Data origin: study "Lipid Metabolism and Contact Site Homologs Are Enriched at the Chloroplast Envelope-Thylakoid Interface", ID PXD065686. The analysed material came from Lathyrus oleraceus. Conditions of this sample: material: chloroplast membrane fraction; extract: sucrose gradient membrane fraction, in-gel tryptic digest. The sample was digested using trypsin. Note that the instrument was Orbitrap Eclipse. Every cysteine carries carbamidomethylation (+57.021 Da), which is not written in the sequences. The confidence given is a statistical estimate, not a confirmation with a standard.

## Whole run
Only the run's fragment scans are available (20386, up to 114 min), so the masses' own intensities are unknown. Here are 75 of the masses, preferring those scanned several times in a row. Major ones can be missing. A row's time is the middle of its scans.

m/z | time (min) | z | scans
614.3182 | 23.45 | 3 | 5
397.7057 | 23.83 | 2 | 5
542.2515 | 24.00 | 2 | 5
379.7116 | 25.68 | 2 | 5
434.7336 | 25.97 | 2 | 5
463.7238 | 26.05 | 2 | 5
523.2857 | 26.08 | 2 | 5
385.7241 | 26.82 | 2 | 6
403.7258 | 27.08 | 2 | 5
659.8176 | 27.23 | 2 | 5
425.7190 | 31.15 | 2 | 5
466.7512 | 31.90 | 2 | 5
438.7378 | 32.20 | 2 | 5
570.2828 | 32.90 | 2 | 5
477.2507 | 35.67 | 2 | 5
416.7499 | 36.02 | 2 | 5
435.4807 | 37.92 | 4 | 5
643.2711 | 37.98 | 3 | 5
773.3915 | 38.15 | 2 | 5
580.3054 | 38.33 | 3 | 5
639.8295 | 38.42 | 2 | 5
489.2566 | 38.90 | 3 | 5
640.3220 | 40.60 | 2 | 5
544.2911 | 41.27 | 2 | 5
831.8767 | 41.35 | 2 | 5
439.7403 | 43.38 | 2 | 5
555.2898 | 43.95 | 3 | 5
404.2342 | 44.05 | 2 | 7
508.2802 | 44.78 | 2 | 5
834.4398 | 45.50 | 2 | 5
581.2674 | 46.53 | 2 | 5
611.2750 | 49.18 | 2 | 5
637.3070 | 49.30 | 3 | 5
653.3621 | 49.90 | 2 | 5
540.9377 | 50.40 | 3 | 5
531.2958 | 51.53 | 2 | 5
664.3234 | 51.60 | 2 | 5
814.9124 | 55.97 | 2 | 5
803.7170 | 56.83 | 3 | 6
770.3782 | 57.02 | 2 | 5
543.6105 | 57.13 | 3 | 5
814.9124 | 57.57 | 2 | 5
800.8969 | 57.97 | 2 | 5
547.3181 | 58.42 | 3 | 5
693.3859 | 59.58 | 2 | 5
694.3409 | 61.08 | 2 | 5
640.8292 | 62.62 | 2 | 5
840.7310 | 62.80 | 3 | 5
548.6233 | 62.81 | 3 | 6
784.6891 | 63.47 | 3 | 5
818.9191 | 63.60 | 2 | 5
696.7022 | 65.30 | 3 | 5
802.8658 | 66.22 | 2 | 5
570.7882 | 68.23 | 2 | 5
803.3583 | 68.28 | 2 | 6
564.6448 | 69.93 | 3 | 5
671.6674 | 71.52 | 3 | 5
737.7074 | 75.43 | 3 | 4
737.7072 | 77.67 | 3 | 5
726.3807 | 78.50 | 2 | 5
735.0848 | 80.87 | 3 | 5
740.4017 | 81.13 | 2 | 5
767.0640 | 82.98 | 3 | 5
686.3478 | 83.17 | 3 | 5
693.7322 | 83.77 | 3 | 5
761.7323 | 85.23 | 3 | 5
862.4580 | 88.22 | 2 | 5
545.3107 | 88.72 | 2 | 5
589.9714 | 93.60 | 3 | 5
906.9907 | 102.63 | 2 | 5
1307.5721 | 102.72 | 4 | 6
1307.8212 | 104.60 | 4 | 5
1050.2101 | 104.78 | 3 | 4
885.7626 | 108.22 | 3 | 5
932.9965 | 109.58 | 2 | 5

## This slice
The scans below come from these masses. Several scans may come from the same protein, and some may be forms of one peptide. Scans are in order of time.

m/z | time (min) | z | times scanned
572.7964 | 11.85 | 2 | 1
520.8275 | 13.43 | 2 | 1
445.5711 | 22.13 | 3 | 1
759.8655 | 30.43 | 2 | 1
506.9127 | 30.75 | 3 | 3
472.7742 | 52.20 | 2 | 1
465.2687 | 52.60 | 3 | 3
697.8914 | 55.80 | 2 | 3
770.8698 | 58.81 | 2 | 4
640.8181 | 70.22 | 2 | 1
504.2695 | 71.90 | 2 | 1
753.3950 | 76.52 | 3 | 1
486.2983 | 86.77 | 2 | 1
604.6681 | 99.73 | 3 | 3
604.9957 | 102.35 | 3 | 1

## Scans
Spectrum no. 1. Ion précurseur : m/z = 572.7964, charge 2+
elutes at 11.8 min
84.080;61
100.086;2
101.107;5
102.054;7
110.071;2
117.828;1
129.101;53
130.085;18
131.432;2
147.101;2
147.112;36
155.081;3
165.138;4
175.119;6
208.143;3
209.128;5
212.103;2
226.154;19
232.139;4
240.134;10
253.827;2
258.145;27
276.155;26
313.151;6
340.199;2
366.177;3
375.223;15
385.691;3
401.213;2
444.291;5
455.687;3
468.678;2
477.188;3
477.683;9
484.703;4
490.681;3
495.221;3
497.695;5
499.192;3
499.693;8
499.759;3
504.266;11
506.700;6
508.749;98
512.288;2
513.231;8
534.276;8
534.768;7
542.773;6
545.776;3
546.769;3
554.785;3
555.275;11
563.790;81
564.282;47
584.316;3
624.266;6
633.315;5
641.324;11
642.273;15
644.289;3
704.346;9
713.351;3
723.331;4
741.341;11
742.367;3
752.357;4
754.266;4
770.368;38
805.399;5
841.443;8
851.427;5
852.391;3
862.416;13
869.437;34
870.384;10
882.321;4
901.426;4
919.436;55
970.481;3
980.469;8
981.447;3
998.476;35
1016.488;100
Ion assignments:
84.08 K-17 immonium
101.11 a1
102.05 E immonium
129.10 y1-18
130.09 y1-17
147.11 y1
155.08 int. PG
208.14 b2-18
209.13 b2-17
212.10 int. PGG
226.15 b2
258.15 y2-18
276.16 y2
313.15 int. PGGT
340.20 b4
375.22 y3
385.69 b8^2
504.27 y4
508.75 y10^2
512.29 b6
513.23 int. PGGTAE
563.79 p-18^2
564.28 p-17^2
633.32 y5
641.32 b7
704.35 y6
752.36 b8-18
770.37 b8
805.40 y7
841.44 a9
851.43 b9-18
862.42 y8
869.44 b9
901.43 y9-18
919.44 y9
970.48 a10
980.47 b10-18
981.45 b10-17
998.48 b10
1016.49 y10
Proposed peptide: KPGGTAEEVEK (99%)
Source protein: Phosphatidylglycerophosphatase (KIW84_053241, A0A9D5AG22)

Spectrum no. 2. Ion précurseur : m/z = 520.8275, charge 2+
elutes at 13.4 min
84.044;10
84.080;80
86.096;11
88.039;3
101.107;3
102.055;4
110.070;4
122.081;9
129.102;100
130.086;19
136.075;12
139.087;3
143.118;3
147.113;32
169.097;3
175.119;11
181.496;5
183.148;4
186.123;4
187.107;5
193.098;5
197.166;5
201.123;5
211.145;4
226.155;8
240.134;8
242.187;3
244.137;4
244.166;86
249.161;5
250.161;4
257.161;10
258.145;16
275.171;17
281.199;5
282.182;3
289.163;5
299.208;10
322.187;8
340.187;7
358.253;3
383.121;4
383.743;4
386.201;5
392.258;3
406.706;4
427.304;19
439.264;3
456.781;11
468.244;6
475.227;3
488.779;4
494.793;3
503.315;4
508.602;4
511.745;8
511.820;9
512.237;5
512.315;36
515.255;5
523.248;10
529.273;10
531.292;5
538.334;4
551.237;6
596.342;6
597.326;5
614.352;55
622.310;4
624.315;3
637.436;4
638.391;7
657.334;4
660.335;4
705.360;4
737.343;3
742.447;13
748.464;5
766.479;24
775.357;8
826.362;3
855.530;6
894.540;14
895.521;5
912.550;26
Ion assignments:
84.04 E-18 immonium
84.08 K-17 immonium
86.10 L/I immonium
101.11 a1
102.06 E immonium
129.10 y1-18
130.09 y1-17
147.11 y1
169.10 b2-17
183.15 int. PL-28
186.12 b2
211.15 int. PL
226.16 int. KP
242.19 int. LK
257.16 y2-18
258.15 y2-17
275.17 y2
281.20 b3-18
282.18 b3-17
299.21 b3
340.19 int. PLE
383.74 b7^2
386.20 y3-18
427.30 b4
439.26 b8-17^2
456.78 y8^2
468.24 int. PLEQ
511.82 p-18^2
512.32 p-17^2
596.34 y5-18
597.33 y5-17
614.35 y5
637.44 b6
742.45 y6
748.46 b7-18
766.48 b7
855.53 y7
894.54 b8
895.52 y8-17
912.55 y8
Proposed peptide: KGLKPLEQK (99%)
Source protein: Phosphatidylglycerophosphatase (KIW84_053241, A0A9D5AG22)

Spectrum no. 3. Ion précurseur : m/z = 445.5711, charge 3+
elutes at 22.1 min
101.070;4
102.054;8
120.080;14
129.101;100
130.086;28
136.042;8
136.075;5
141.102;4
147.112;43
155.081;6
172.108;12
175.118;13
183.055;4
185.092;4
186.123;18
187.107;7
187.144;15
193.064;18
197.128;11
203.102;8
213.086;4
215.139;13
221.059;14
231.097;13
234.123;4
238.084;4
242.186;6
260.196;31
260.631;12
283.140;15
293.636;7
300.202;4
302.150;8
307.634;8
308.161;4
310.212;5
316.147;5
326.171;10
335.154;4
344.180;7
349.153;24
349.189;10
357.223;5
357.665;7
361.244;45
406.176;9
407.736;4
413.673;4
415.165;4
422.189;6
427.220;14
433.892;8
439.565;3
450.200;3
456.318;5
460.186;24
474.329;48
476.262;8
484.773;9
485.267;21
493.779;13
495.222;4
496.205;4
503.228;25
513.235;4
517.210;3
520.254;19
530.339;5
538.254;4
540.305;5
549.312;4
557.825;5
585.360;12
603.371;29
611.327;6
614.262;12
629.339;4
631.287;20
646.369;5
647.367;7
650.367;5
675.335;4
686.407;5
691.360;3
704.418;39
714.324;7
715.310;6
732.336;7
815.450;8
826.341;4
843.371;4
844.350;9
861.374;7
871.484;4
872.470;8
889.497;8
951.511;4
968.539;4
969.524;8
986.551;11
Ion assignments:
101.07 Q immonium
102.05 E immonium
129.10 y1-18
130.09 y1-17
136.04 a1
147.11 y1
155.08 int. PG
186.12 int. GK
187.14 int. IT-28
193.06 a2
197.13 int. IT-18
203.10 int. TE-28
213.09 int. TE-18
215.14 int. IT
221.06 b2
231.10 int. TE
242.19 y2-18
260.20 y2
283.14 int. PGQ
307.63 b6-17^2
316.15 b6^2
326.17 int. TEI-18
344.18 int. TEI
349.15 b3
357.67 b7-18^2
361.24 y3
407.74 y7-18^2
422.19 b8-18^2
439.57 p-18^3
456.32 y4-18
474.33 y4
484.77 y9-18^2
485.27 y9-17^2
493.78 y9^2
503.23 b5
538.25 b10^2
549.31 y10-17^2
557.83 y10^2
585.36 y5-18
603.37 y5
614.26 b6-17
631.29 b6
686.41 y6-18
704.42 y6
714.32 b7-18
715.31 b7-17
732.34 b7
815.45 y7-17
843.37 b8-18
844.35 b8-17
861.37 b8
871.48 y8-18
872.47 y8-17
889.50 y8
968.54 y9-18
969.52 y9-17
986.55 y9
Proposed peptide: M(diox)GKPGQTEITLK (90%)
Source protein: Protein TIC110, chloroplastic (KIW84_021671, A0A9D5B4A8)

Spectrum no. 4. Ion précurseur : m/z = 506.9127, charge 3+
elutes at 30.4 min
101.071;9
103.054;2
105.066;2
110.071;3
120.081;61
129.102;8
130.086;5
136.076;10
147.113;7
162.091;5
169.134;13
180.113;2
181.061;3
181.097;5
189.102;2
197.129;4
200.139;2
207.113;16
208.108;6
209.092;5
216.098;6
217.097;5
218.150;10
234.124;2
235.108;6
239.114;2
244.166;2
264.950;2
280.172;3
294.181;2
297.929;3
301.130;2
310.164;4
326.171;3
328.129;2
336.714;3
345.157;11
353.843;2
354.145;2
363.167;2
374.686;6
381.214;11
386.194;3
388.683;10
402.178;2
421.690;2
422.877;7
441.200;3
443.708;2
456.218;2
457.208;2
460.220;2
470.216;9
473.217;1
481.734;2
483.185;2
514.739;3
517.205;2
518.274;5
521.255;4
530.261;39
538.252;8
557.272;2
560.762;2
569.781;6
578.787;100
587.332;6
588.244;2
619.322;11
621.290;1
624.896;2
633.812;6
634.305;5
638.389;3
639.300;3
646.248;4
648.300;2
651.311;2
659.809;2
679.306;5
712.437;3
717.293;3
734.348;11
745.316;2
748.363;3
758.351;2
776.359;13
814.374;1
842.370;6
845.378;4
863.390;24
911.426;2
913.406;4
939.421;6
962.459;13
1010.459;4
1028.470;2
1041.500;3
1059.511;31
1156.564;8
Ion assignments:
101.07 Q immonium
110.07 H immonium
120.08 F immonium
129.10 y1-18
130.09 y1-17
136.08 Y immonium
147.11 y1
169.13 int. PV-28
197.13 int. PV
200.14 y2-18
207.11 a2
216.10 int. SQ
217.10 b2-18
218.15 y2
235.11 b2
239.11 int. TH
294.18 int. PPV
301.13 int. HY
310.16 y5^2
326.17 int. PVE
345.16 b3-18
354.15 int. DTH
363.17 b3
381.21 y3
386.19 y10^3
402.18 int. THY
441.20 int. PVED
460.22 b4
473.22 y8-17^2
481.73 y8^2
483.19 int. EDTH
517.21 int. DTHY
518.27 y4
521.26 y9-18^2
530.26 y9^2
538.25 int. PPVED
557.27 b5
560.76 b10-18^2
569.78 y10-18^2
578.79 y10^2
619.32 y5
633.81 y11-18^2
634.31 y11-17^2
639.30 int. PPVEDT
679.31 int. PVEDTH
734.35 y6
845.38 y7-18
863.39 y7
962.46 y8
1041.50 y9-18
1059.51 y9
1156.56 y10
Proposed peptide: FSQPPVEDTHYAK (99%)
Source protein: SAM domain-containing protein (KIW84_052208, A0A9D4WM32)

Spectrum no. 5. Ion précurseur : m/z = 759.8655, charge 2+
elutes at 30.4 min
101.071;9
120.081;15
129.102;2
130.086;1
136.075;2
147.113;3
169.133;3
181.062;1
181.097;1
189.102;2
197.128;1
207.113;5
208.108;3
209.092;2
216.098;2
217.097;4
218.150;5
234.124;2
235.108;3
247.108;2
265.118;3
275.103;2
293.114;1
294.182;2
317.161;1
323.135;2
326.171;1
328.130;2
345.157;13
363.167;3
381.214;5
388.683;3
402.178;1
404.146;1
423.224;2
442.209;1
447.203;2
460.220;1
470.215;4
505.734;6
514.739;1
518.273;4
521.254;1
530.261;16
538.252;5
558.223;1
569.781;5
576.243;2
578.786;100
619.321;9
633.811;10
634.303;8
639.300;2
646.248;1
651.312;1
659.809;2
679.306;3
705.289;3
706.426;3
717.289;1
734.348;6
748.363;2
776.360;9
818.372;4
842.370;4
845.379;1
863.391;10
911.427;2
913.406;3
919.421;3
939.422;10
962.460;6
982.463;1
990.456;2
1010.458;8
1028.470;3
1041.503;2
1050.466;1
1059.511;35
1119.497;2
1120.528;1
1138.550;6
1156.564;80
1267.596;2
The same neutral mass as scan 4, at another charge and at about the same time. The peaks in common include that scan's y5, y6, y7, y8, y9, y9^2, y10 and y10^2.
Ion assignments:
101.07 Q immonium
120.08 F immonium
129.10 y1-18
130.09 y1-17
136.08 Y immonium
147.11 y1
169.13 int. PV-28
197.13 int. PV
207.11 a2
216.10 int. SQ
217.10 b2-18
218.15 y2
235.11 b2
294.18 int. PPV
326.17 int. PVE
345.16 b3-18
363.17 b3
381.21 y3
402.18 int. THY
423.22 int. PPVE
442.21 b4-18
460.22 b4
518.27 y4
521.25 y9-18^2
530.26 y9^2
538.25 int. PPVED
569.78 y10-18^2
578.79 y10^2
619.32 y5
633.81 y11-18^2
634.30 y11-17^2
639.30 int. PPVEDT
679.31 int. PVEDTH
734.35 y6
845.38 y7-18
863.39 y7
962.46 y8
1041.50 y9-18
1059.51 y9
1138.55 y10-18
1156.56 y10
1267.60 y11-17
Proposed peptide: FSQPPVEDTHYAK (99%)
Source protein: SAM domain-containing protein (KIW84_052208, A0A9D4WM32)

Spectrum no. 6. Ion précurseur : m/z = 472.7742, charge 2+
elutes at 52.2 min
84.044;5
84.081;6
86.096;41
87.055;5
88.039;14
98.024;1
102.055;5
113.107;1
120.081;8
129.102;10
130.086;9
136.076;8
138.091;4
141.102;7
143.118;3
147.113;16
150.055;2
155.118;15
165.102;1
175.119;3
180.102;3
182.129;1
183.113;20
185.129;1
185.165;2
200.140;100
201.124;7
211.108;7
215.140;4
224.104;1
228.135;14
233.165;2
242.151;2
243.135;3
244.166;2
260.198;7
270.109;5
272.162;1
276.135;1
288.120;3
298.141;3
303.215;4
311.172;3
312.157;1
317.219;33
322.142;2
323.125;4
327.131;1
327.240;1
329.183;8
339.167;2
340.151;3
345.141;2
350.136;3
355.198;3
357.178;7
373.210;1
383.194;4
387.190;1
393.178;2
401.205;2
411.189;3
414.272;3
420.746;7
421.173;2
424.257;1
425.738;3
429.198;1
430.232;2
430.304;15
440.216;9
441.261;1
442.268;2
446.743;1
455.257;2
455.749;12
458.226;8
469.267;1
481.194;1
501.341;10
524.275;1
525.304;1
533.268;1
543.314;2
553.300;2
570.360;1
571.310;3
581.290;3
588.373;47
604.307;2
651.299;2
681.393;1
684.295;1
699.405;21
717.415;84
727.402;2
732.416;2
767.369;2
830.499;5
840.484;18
Ion assignments:
84.04 E-18 immonium
84.08 K-17 immonium
86.10 L/I immonium
87.06 a1
102.06 E immonium
129.10 y1-18
130.09 y1-17
147.11 y1
185.13 int. AI
200.14 a2
211.11 b2-17
215.14 int. LE-28
228.14 b2
242.15 int. AIG
243.14 int. LE
260.20 y2
270.11 int. ESA-18
272.16 int. SAI
288.12 int. ESA
317.22 y3
329.18 a3
339.17 b3-18
340.15 b3-17
357.18 b3
401.21 int. LESA
430.30 y4
501.34 y5
570.36 y6-18
588.37 y6
699.41 y7-18
717.42 y7
830.50 y8
Proposed peptide: NLESAIGIK (99%)
Source protein: Phosphatidylglycerophosphatase (KIW84_053241, A0A9D5AG22)

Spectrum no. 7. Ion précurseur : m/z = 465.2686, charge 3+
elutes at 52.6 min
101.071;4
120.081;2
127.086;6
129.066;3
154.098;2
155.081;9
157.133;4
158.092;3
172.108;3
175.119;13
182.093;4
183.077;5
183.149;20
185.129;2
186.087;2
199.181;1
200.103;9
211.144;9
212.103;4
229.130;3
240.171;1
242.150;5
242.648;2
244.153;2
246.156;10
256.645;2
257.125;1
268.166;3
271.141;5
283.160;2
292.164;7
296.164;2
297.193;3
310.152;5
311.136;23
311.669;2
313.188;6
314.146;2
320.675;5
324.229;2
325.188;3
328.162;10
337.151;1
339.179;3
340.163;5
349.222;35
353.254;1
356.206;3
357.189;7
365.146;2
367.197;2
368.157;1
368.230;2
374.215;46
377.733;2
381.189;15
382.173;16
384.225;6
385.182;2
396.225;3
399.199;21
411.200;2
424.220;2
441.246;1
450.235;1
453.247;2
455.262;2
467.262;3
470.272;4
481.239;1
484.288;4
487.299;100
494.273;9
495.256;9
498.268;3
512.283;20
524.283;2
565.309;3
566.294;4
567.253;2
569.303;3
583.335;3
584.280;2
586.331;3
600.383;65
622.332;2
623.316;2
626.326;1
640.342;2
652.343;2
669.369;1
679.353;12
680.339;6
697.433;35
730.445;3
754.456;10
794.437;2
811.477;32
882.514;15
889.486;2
Ion assignments:
101.07 a1
127.09 int. GP-28
129.07 int. AG
155.08 int. GP
157.13 int. AL-28
158.09 y1-17
172.11 a2
175.12 y1
182.09 b2-18
183.08 b2-17
183.15 int. PL-28
185.13 int. AL
186.09 int. AGG
200.10 b2
211.14 int. PL
212.10 int. GGP
229.13 y2-17
242.15 int. IQ
244.15 y4^2
246.16 y2
268.17 int. GPL
271.14 int. AQA
310.15 b3-18
311.14 b3-17
313.19 int. QAL
324.23 int. PLI
325.19 int. GGPL
328.16 b3
349.22 y6^2
356.21 y3-18
357.19 y3-17
374.22 y3
377.73 y7^2
381.19 b4-18
382.17 b4-17
384.23 int. AQAL
399.20 b4
470.27 y4-17
484.29 a5
487.30 y4
494.27 b5-18
495.26 b5-17
512.28 b5
565.31 b6-18
566.29 b6-17
600.38 y5
622.33 b7-18
623.32 b7-17
640.34 b7
679.35 b8-18
680.34 b8-17
697.43 y6
754.46 y7
811.48 y8
882.51 y9
889.49 b10-18
Proposed peptide: QAQALAGGPLIQAR (99%)
Source protein: SAM domain-containing protein (KIW84_052208, A0A9D4WM32)

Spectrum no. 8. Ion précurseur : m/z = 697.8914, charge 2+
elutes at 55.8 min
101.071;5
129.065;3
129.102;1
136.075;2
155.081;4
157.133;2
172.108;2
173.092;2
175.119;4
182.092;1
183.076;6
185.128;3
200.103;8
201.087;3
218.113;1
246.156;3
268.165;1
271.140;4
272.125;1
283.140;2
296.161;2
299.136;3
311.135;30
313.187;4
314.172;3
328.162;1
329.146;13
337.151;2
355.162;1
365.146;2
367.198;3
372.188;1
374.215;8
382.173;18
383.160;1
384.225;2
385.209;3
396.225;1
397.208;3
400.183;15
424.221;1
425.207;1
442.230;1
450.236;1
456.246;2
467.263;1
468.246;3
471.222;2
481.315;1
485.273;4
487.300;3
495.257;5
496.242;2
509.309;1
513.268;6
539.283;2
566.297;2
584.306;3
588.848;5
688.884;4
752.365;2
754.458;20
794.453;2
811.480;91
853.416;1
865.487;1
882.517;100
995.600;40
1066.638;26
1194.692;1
Against scan 7, the neutral mass is about 0.98 Da heavier. Recurring here: that scan's y1, y2, y3, y4, y7, y8 and y9. Moved by the same mass: scan 7's b2 to 201.09, b3 to 329.15, b4 to 400.18, b5 to 513.27.
Ion assignments:
101.07 Q immonium
129.07 int. AG
155.08 int. GP
157.13 int. AL-28
172.11 int. AQ-28
173.09 a2
175.12 y1
183.08 b2-18
185.13 int. AL
200.10 int. AQ
201.09 b2
246.16 y2
268.17 int. GPL
271.14 int. AQA
283.14 int. AGGP
311.14 b3-18
313.19 int. QAL
329.15 b3
372.19 a4
374.22 y3
382.17 b4-18
383.16 b4-17
384.23 int. AQAL
400.18 b4
485.27 a5
487.30 y4
495.26 b5-18
496.24 b5-17
513.27 b5
566.30 b6-18
584.31 b6
688.88 p-18^2
754.46 y7
794.45 y8-17
811.48 y8
865.49 y9-17
882.52 y9
995.60 y10
1066.64 y11
1194.69 y12
Proposed peptide: Q(deam)AQALAGGPLIQAR (80%); or QAQ(deam)ALAGGPLIQAR (15%)
Too few site-determining ions to place the modification firmly.
Source protein: SAM domain-containing protein (KIW84_052208, A0A9D4WM32)

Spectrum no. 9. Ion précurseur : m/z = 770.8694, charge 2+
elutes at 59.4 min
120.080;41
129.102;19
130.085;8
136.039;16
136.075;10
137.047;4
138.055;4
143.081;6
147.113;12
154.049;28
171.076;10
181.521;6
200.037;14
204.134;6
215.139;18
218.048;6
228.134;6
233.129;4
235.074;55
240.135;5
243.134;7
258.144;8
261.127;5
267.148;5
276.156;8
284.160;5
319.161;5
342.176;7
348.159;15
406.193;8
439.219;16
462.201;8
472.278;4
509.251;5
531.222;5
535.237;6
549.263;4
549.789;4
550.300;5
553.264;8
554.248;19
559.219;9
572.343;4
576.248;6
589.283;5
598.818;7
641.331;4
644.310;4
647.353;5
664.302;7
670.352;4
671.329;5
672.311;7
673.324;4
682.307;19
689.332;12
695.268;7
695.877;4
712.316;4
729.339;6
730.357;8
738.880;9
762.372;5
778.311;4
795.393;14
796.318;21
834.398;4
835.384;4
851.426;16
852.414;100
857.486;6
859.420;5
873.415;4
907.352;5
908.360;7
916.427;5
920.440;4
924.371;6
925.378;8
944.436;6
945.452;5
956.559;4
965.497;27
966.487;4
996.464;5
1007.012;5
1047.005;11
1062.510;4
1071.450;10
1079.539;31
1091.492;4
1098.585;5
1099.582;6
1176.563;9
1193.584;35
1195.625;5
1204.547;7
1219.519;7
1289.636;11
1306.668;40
Ion assignments:
129.10 y1-18
130.09 y1-17
136.08 Y immonium
147.11 y1
171.08 b2-64
228.13 int. LN
235.07 b2
258.14 y2-18
261.13 int. M(ox)L
276.16 y2
284.16 b3-64
342.18 int. LNN
348.16 b3
439.22 y3
462.20 b4
554.25 y4
559.22 b5-17
576.25 b5
664.30 y5-18
671.33 b6-18
672.31 b6-17
682.31 y5
689.33 b6
795.39 y6
834.40 y7-18
835.38 y7-17
852.41 y7
965.50 y8
1062.51 y9-17
1079.54 y9
1176.56 y10-17
1193.58 y10
1289.64 y11-17
1306.67 y11
Proposed peptide: SM(ox)LNNLGLQN(deam)YEK (80%); or SM(ox)LNNLGLQ(deam)NYEK (20%)
Too few site-determining ions to place the modification firmly.
Source protein: SAM domain-containing protein (KIW84_052208, A0A9D4WM32)

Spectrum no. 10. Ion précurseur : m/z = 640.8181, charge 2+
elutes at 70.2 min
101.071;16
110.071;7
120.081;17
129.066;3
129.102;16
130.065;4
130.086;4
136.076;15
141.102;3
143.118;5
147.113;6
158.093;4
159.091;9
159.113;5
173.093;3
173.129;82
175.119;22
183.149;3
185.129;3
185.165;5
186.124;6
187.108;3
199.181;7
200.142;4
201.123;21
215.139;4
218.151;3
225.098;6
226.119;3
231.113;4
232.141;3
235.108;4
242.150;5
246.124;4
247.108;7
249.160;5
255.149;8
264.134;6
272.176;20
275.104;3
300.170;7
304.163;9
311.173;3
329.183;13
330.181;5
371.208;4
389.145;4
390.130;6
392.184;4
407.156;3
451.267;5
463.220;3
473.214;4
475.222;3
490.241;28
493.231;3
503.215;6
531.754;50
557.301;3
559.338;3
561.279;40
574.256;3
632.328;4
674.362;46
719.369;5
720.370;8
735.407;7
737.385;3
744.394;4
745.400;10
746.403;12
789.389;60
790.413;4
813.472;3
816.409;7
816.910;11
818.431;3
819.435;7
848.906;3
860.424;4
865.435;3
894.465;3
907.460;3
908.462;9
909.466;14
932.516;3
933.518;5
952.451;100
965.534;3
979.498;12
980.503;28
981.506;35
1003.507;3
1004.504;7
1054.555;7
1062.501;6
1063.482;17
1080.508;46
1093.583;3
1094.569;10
Ion assignments:
101.07 Q immonium
136.08 Y immonium
158.09 y1-17
159.09 W immonium
173.13 a2
175.12 y1
185.13 int. LA
201.12 b2
242.15 int. LQ
304.16 y2
311.17 b3-18
329.18 b3
371.21 int. LAW
392.18 int. YDL
407.16 int. QYD
463.22 int. YDLA
473.21 y3-17
475.22 b4-17
490.24 y3
531.75 y8-18^2
561.28 y4
674.36 y5
789.39 y6
952.45 y7
1062.50 y8-18
1063.48 y8-17
1080.51 y8
Proposed peptide: SLQYDLAWER (99%)
Source protein: Small ribosomal subunit protein bS1c (KIW84_014467, A0A9D5BN94)

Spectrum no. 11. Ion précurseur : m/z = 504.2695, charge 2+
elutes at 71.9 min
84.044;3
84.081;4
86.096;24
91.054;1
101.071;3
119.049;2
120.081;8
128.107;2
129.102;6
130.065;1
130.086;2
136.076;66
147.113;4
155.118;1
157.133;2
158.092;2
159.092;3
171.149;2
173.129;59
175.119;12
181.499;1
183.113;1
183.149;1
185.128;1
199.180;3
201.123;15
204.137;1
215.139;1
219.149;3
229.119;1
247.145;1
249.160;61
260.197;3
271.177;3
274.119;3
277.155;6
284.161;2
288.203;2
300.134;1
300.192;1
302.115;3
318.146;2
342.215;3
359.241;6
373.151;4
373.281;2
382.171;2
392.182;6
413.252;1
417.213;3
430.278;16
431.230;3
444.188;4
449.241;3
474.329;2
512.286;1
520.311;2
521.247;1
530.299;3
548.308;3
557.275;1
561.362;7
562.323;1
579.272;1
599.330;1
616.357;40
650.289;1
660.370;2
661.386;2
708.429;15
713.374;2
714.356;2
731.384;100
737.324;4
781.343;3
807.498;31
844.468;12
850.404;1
Ion assignments:
86.10 L/I immonium
136.08 Y immonium
157.13 int. AL-28
158.09 y1-17
159.09 W immonium
175.12 y1
185.13 int. AL
229.12 int. ID
249.16 a2
271.18 y2-17
274.12 int. DW-28
277.16 b2
288.20 y2
302.12 int. DW
342.22 y3-17
359.24 y3
373.15 int. DWA
392.18 b3
413.25 y4-17
430.28 y4
444.19 int. DWAA
599.33 y5-17
616.36 y5
713.37 y6-18
714.36 y6-17
731.38 y6
844.47 y7
Proposed peptide: YIDWAALR (99%)
Source protein: Phosphatidylglycerophosphatase (KIW84_053241, A0A9D5AG22)
Probable co-eluting peptide: TVVFSTLIK, charge 2, m/z 504.31; its peaks: y1 147.11, b2 201.12, y2 260.20, b3 300.19, y3 373.28, y4 474.33, y5 561.36, y6 708.43, y7 807.50

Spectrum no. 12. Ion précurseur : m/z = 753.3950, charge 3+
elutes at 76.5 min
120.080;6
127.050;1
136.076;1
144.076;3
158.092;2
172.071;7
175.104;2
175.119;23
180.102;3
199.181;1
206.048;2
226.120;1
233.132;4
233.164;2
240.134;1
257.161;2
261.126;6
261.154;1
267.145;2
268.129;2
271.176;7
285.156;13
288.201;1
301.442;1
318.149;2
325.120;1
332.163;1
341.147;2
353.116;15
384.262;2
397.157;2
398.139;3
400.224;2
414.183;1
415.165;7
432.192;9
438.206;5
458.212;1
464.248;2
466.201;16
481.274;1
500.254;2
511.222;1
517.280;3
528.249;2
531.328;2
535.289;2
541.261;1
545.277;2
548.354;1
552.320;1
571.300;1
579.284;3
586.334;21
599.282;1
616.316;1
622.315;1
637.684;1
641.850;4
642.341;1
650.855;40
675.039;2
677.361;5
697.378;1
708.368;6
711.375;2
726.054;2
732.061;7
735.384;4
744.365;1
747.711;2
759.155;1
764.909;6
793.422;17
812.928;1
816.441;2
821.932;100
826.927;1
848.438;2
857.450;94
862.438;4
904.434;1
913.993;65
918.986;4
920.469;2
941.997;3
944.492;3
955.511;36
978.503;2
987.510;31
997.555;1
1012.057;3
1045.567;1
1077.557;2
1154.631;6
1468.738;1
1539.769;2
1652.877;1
Ion assignments: no ion series assigned
Proposed peptide: unassigned

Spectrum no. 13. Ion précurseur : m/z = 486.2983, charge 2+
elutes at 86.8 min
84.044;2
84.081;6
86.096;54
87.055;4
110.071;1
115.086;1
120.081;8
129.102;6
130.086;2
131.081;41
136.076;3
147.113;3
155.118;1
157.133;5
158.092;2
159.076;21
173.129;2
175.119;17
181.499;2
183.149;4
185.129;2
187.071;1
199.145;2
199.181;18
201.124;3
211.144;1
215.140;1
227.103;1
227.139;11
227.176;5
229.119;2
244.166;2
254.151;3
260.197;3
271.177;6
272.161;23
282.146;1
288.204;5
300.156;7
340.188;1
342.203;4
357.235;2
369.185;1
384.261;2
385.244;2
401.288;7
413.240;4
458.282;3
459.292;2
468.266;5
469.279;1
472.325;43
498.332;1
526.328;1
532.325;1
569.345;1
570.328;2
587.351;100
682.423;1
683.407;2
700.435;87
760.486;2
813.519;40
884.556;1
Ion assignments:
86.10 L/I immonium
131.08 a2
157.13 int. AL-28
158.09 y1-17
159.08 b2
175.12 y1
185.13 int. AL
187.07 int. DA
199.18 int. LL-28
201.12 int. LD-28
227.18 int. LL
229.12 int. LD
244.17 a3
254.15 b3-18
271.18 y2-17
272.16 b3
288.20 y2
300.16 int. LDA
342.20 int. LLD
384.26 y3-17
385.24 b4
401.29 y3
413.24 int. ALLD
472.33 y4
569.35 y5-18
570.33 y5-17
587.35 y5
682.42 y6-18
683.41 y6-17
700.44 y6
813.52 y7
884.56 y8
Proposed peptide: SALLDALLR (99%)
Source protein: Miro domain-containing protein (KIW84_032222, A0A9D4XTB1)

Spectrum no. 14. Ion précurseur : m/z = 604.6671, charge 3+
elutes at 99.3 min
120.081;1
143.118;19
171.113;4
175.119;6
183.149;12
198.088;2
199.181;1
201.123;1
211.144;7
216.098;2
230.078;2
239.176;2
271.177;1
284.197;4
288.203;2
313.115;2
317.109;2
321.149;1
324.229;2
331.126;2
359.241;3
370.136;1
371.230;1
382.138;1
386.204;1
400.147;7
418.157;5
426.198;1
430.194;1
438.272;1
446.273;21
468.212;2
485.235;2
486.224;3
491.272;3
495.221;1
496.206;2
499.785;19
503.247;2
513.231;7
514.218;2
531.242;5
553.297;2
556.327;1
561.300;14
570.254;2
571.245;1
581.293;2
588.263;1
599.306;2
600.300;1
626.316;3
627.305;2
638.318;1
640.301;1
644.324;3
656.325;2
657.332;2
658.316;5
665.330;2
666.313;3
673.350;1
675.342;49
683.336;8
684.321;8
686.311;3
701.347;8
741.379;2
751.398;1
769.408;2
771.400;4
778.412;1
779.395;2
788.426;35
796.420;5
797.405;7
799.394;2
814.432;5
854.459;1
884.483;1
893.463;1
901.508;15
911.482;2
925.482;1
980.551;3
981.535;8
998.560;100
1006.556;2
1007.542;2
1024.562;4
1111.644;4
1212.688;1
Ion assignments:
143.12 a2
171.11 b2
175.12 y1
183.15 int. LP-28
198.09 int. NT-18
201.12 int. LS
211.14 int. LP
216.10 int. NT
230.08 int. DN
271.18 y2-17
284.20 b3
288.20 y2
313.12 int. DNT-18
317.11 int. SDN
324.23 int. LPL
331.13 int. DNT
359.24 y3
371.23 b4
386.20 y7-17^2
418.16 int. SDNT
430.19 int. LSDN
438.27 int. PLLN
446.27 y4
491.27 y9-17^2
499.79 y9^2
553.30 int. PLLND
556.33 y10^2
561.30 y5
600.30 b6
657.33 y6-18
658.32 y6-17
673.35 a7
675.34 y6
683.34 b7-18
684.32 b7-17
701.35 b7
771.40 y7-17
788.43 y7
796.42 b8-18
797.41 b8-17
814.43 b8
884.48 y8-17
901.51 y8
911.48 b9
980.55 y9-18
981.54 y9-17
998.56 y9
1006.56 b10-18
1007.54 b10-17
1024.56 b10
1111.64 y10
1212.69 y11
Proposed peptide: GLLSDNTLPLLNDSALR (99%)
Source protein: SAM domain-containing protein (KIW84_052208, A0A9D4WM32)

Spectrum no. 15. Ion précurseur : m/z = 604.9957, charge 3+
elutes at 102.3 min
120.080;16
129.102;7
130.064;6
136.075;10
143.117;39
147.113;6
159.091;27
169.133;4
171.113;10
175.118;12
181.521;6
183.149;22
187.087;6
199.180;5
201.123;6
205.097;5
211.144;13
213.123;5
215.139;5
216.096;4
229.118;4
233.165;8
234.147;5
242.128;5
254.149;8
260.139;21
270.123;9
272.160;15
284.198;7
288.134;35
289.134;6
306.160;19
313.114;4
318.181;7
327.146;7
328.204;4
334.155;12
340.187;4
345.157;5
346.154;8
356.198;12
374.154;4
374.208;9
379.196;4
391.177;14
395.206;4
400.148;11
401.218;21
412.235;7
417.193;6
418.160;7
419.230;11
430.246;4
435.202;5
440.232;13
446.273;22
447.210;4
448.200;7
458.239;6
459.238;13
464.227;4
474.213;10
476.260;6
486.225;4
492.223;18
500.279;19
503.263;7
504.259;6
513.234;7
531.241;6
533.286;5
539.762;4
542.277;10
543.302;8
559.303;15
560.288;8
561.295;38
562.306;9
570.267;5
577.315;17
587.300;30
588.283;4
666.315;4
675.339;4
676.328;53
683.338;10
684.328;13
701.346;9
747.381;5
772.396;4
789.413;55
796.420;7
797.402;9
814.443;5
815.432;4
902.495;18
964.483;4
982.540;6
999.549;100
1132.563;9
Against scan 14, this peptide measures about 0.99 Da heavier. Shared peaks include scan 14's b2, b3, b7, b8, y1, y4 and y5. Moved by the same mass, divided by the ion's charge: scan 14's y6 to 676.33, y7 to 789.41, y8 to 902.50, y9 to 999.55, y9^2 to 500.28.
Ion assignments:
143.12 a2
171.11 b2
175.12 y1
254.15 int. SAL-18
272.16 int. SAL
284.20 b3
395.21 y7^2
418.16 int. SDNT
446.27 y4
500.28 y9^2
561.30 y5
676.33 y6
683.34 b7-18
684.33 b7-17
701.35 b7
772.40 y7-17
789.41 y7
796.42 b8-18
797.40 b8-17
814.44 b8
902.50 y8
999.55 y9
Proposed peptide: GLLSDNTLPLLN(deam)DSALR (99%)
Source protein: SAM domain-containing protein (KIW84_052208, A0A9D4WM32)

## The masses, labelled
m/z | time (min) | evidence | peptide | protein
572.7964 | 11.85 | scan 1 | KPGGTAEEVEK | Phosphatidylglycerophosphatase (A0A9D5AG22)
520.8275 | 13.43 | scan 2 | KGLKPLEQK | Phosphatidylglycerophosphatase (A0A9D5AG22)
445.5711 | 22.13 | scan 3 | M(diox)GKPGQTEITLK | Protein TIC110, chloroplastic (A0A9D5B4A8)
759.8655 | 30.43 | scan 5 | FSQPPVEDTHYAK | SAM domain-containing protein (A0A9D4WM32)
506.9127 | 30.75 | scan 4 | FSQPPVEDTHYAK | SAM domain-containing protein (A0A9D4WM32)
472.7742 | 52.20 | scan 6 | NLESAIGIK | Phosphatidylglycerophosphatase (A0A9D5AG22)
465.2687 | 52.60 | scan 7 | QAQALAGGPLIQAR | SAM domain-containing protein (A0A9D4WM32)
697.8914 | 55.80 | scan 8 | Q(deam)AQALAGGPLIQAR (site uncertain) | SAM domain-containing protein (A0A9D4WM32)
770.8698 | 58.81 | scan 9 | SM(ox)LNNLGLQN(deam)YEK (site uncertain) | SAM domain-containing protein (A0A9D4WM32)
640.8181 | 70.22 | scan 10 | SLQYDLAWER | Small ribosomal subunit protein bS1c (A0A9D5BN94)
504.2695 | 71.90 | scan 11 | YIDWAALR | Phosphatidylglycerophosphatase (A0A9D5AG22)
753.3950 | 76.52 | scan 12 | unassigned | -
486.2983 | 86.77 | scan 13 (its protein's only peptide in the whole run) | SALLDALLR | Miro domain-containing protein (A0A9D4XTB1) (rests on one peptide)
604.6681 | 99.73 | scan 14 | GLLSDNTLPLLNDSALR | SAM domain-containing protein (A0A9D4WM32)
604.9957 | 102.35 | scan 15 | GLLSDNTLPLLN(deam)DSALR | SAM domain-containing protein (A0A9D4WM32)

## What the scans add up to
- Scans 1, 2, 6 and 11: 4 peptides of Phosphatidylglycerophosphatase (KIW84_053241, A0A9D5AG22). These scans cover residues 175-182, 245-253, 261-271 and 333-341 of its 355 residues.
- Scans 4, 5, 7, 8, 9, 14 and 15: 4 peptides of SAM domain-containing protein (KIW84_052208, A0A9D4WM32). These scans cover residues 100-113, 189-201, 204-216 and 221-237 of its 270 residues.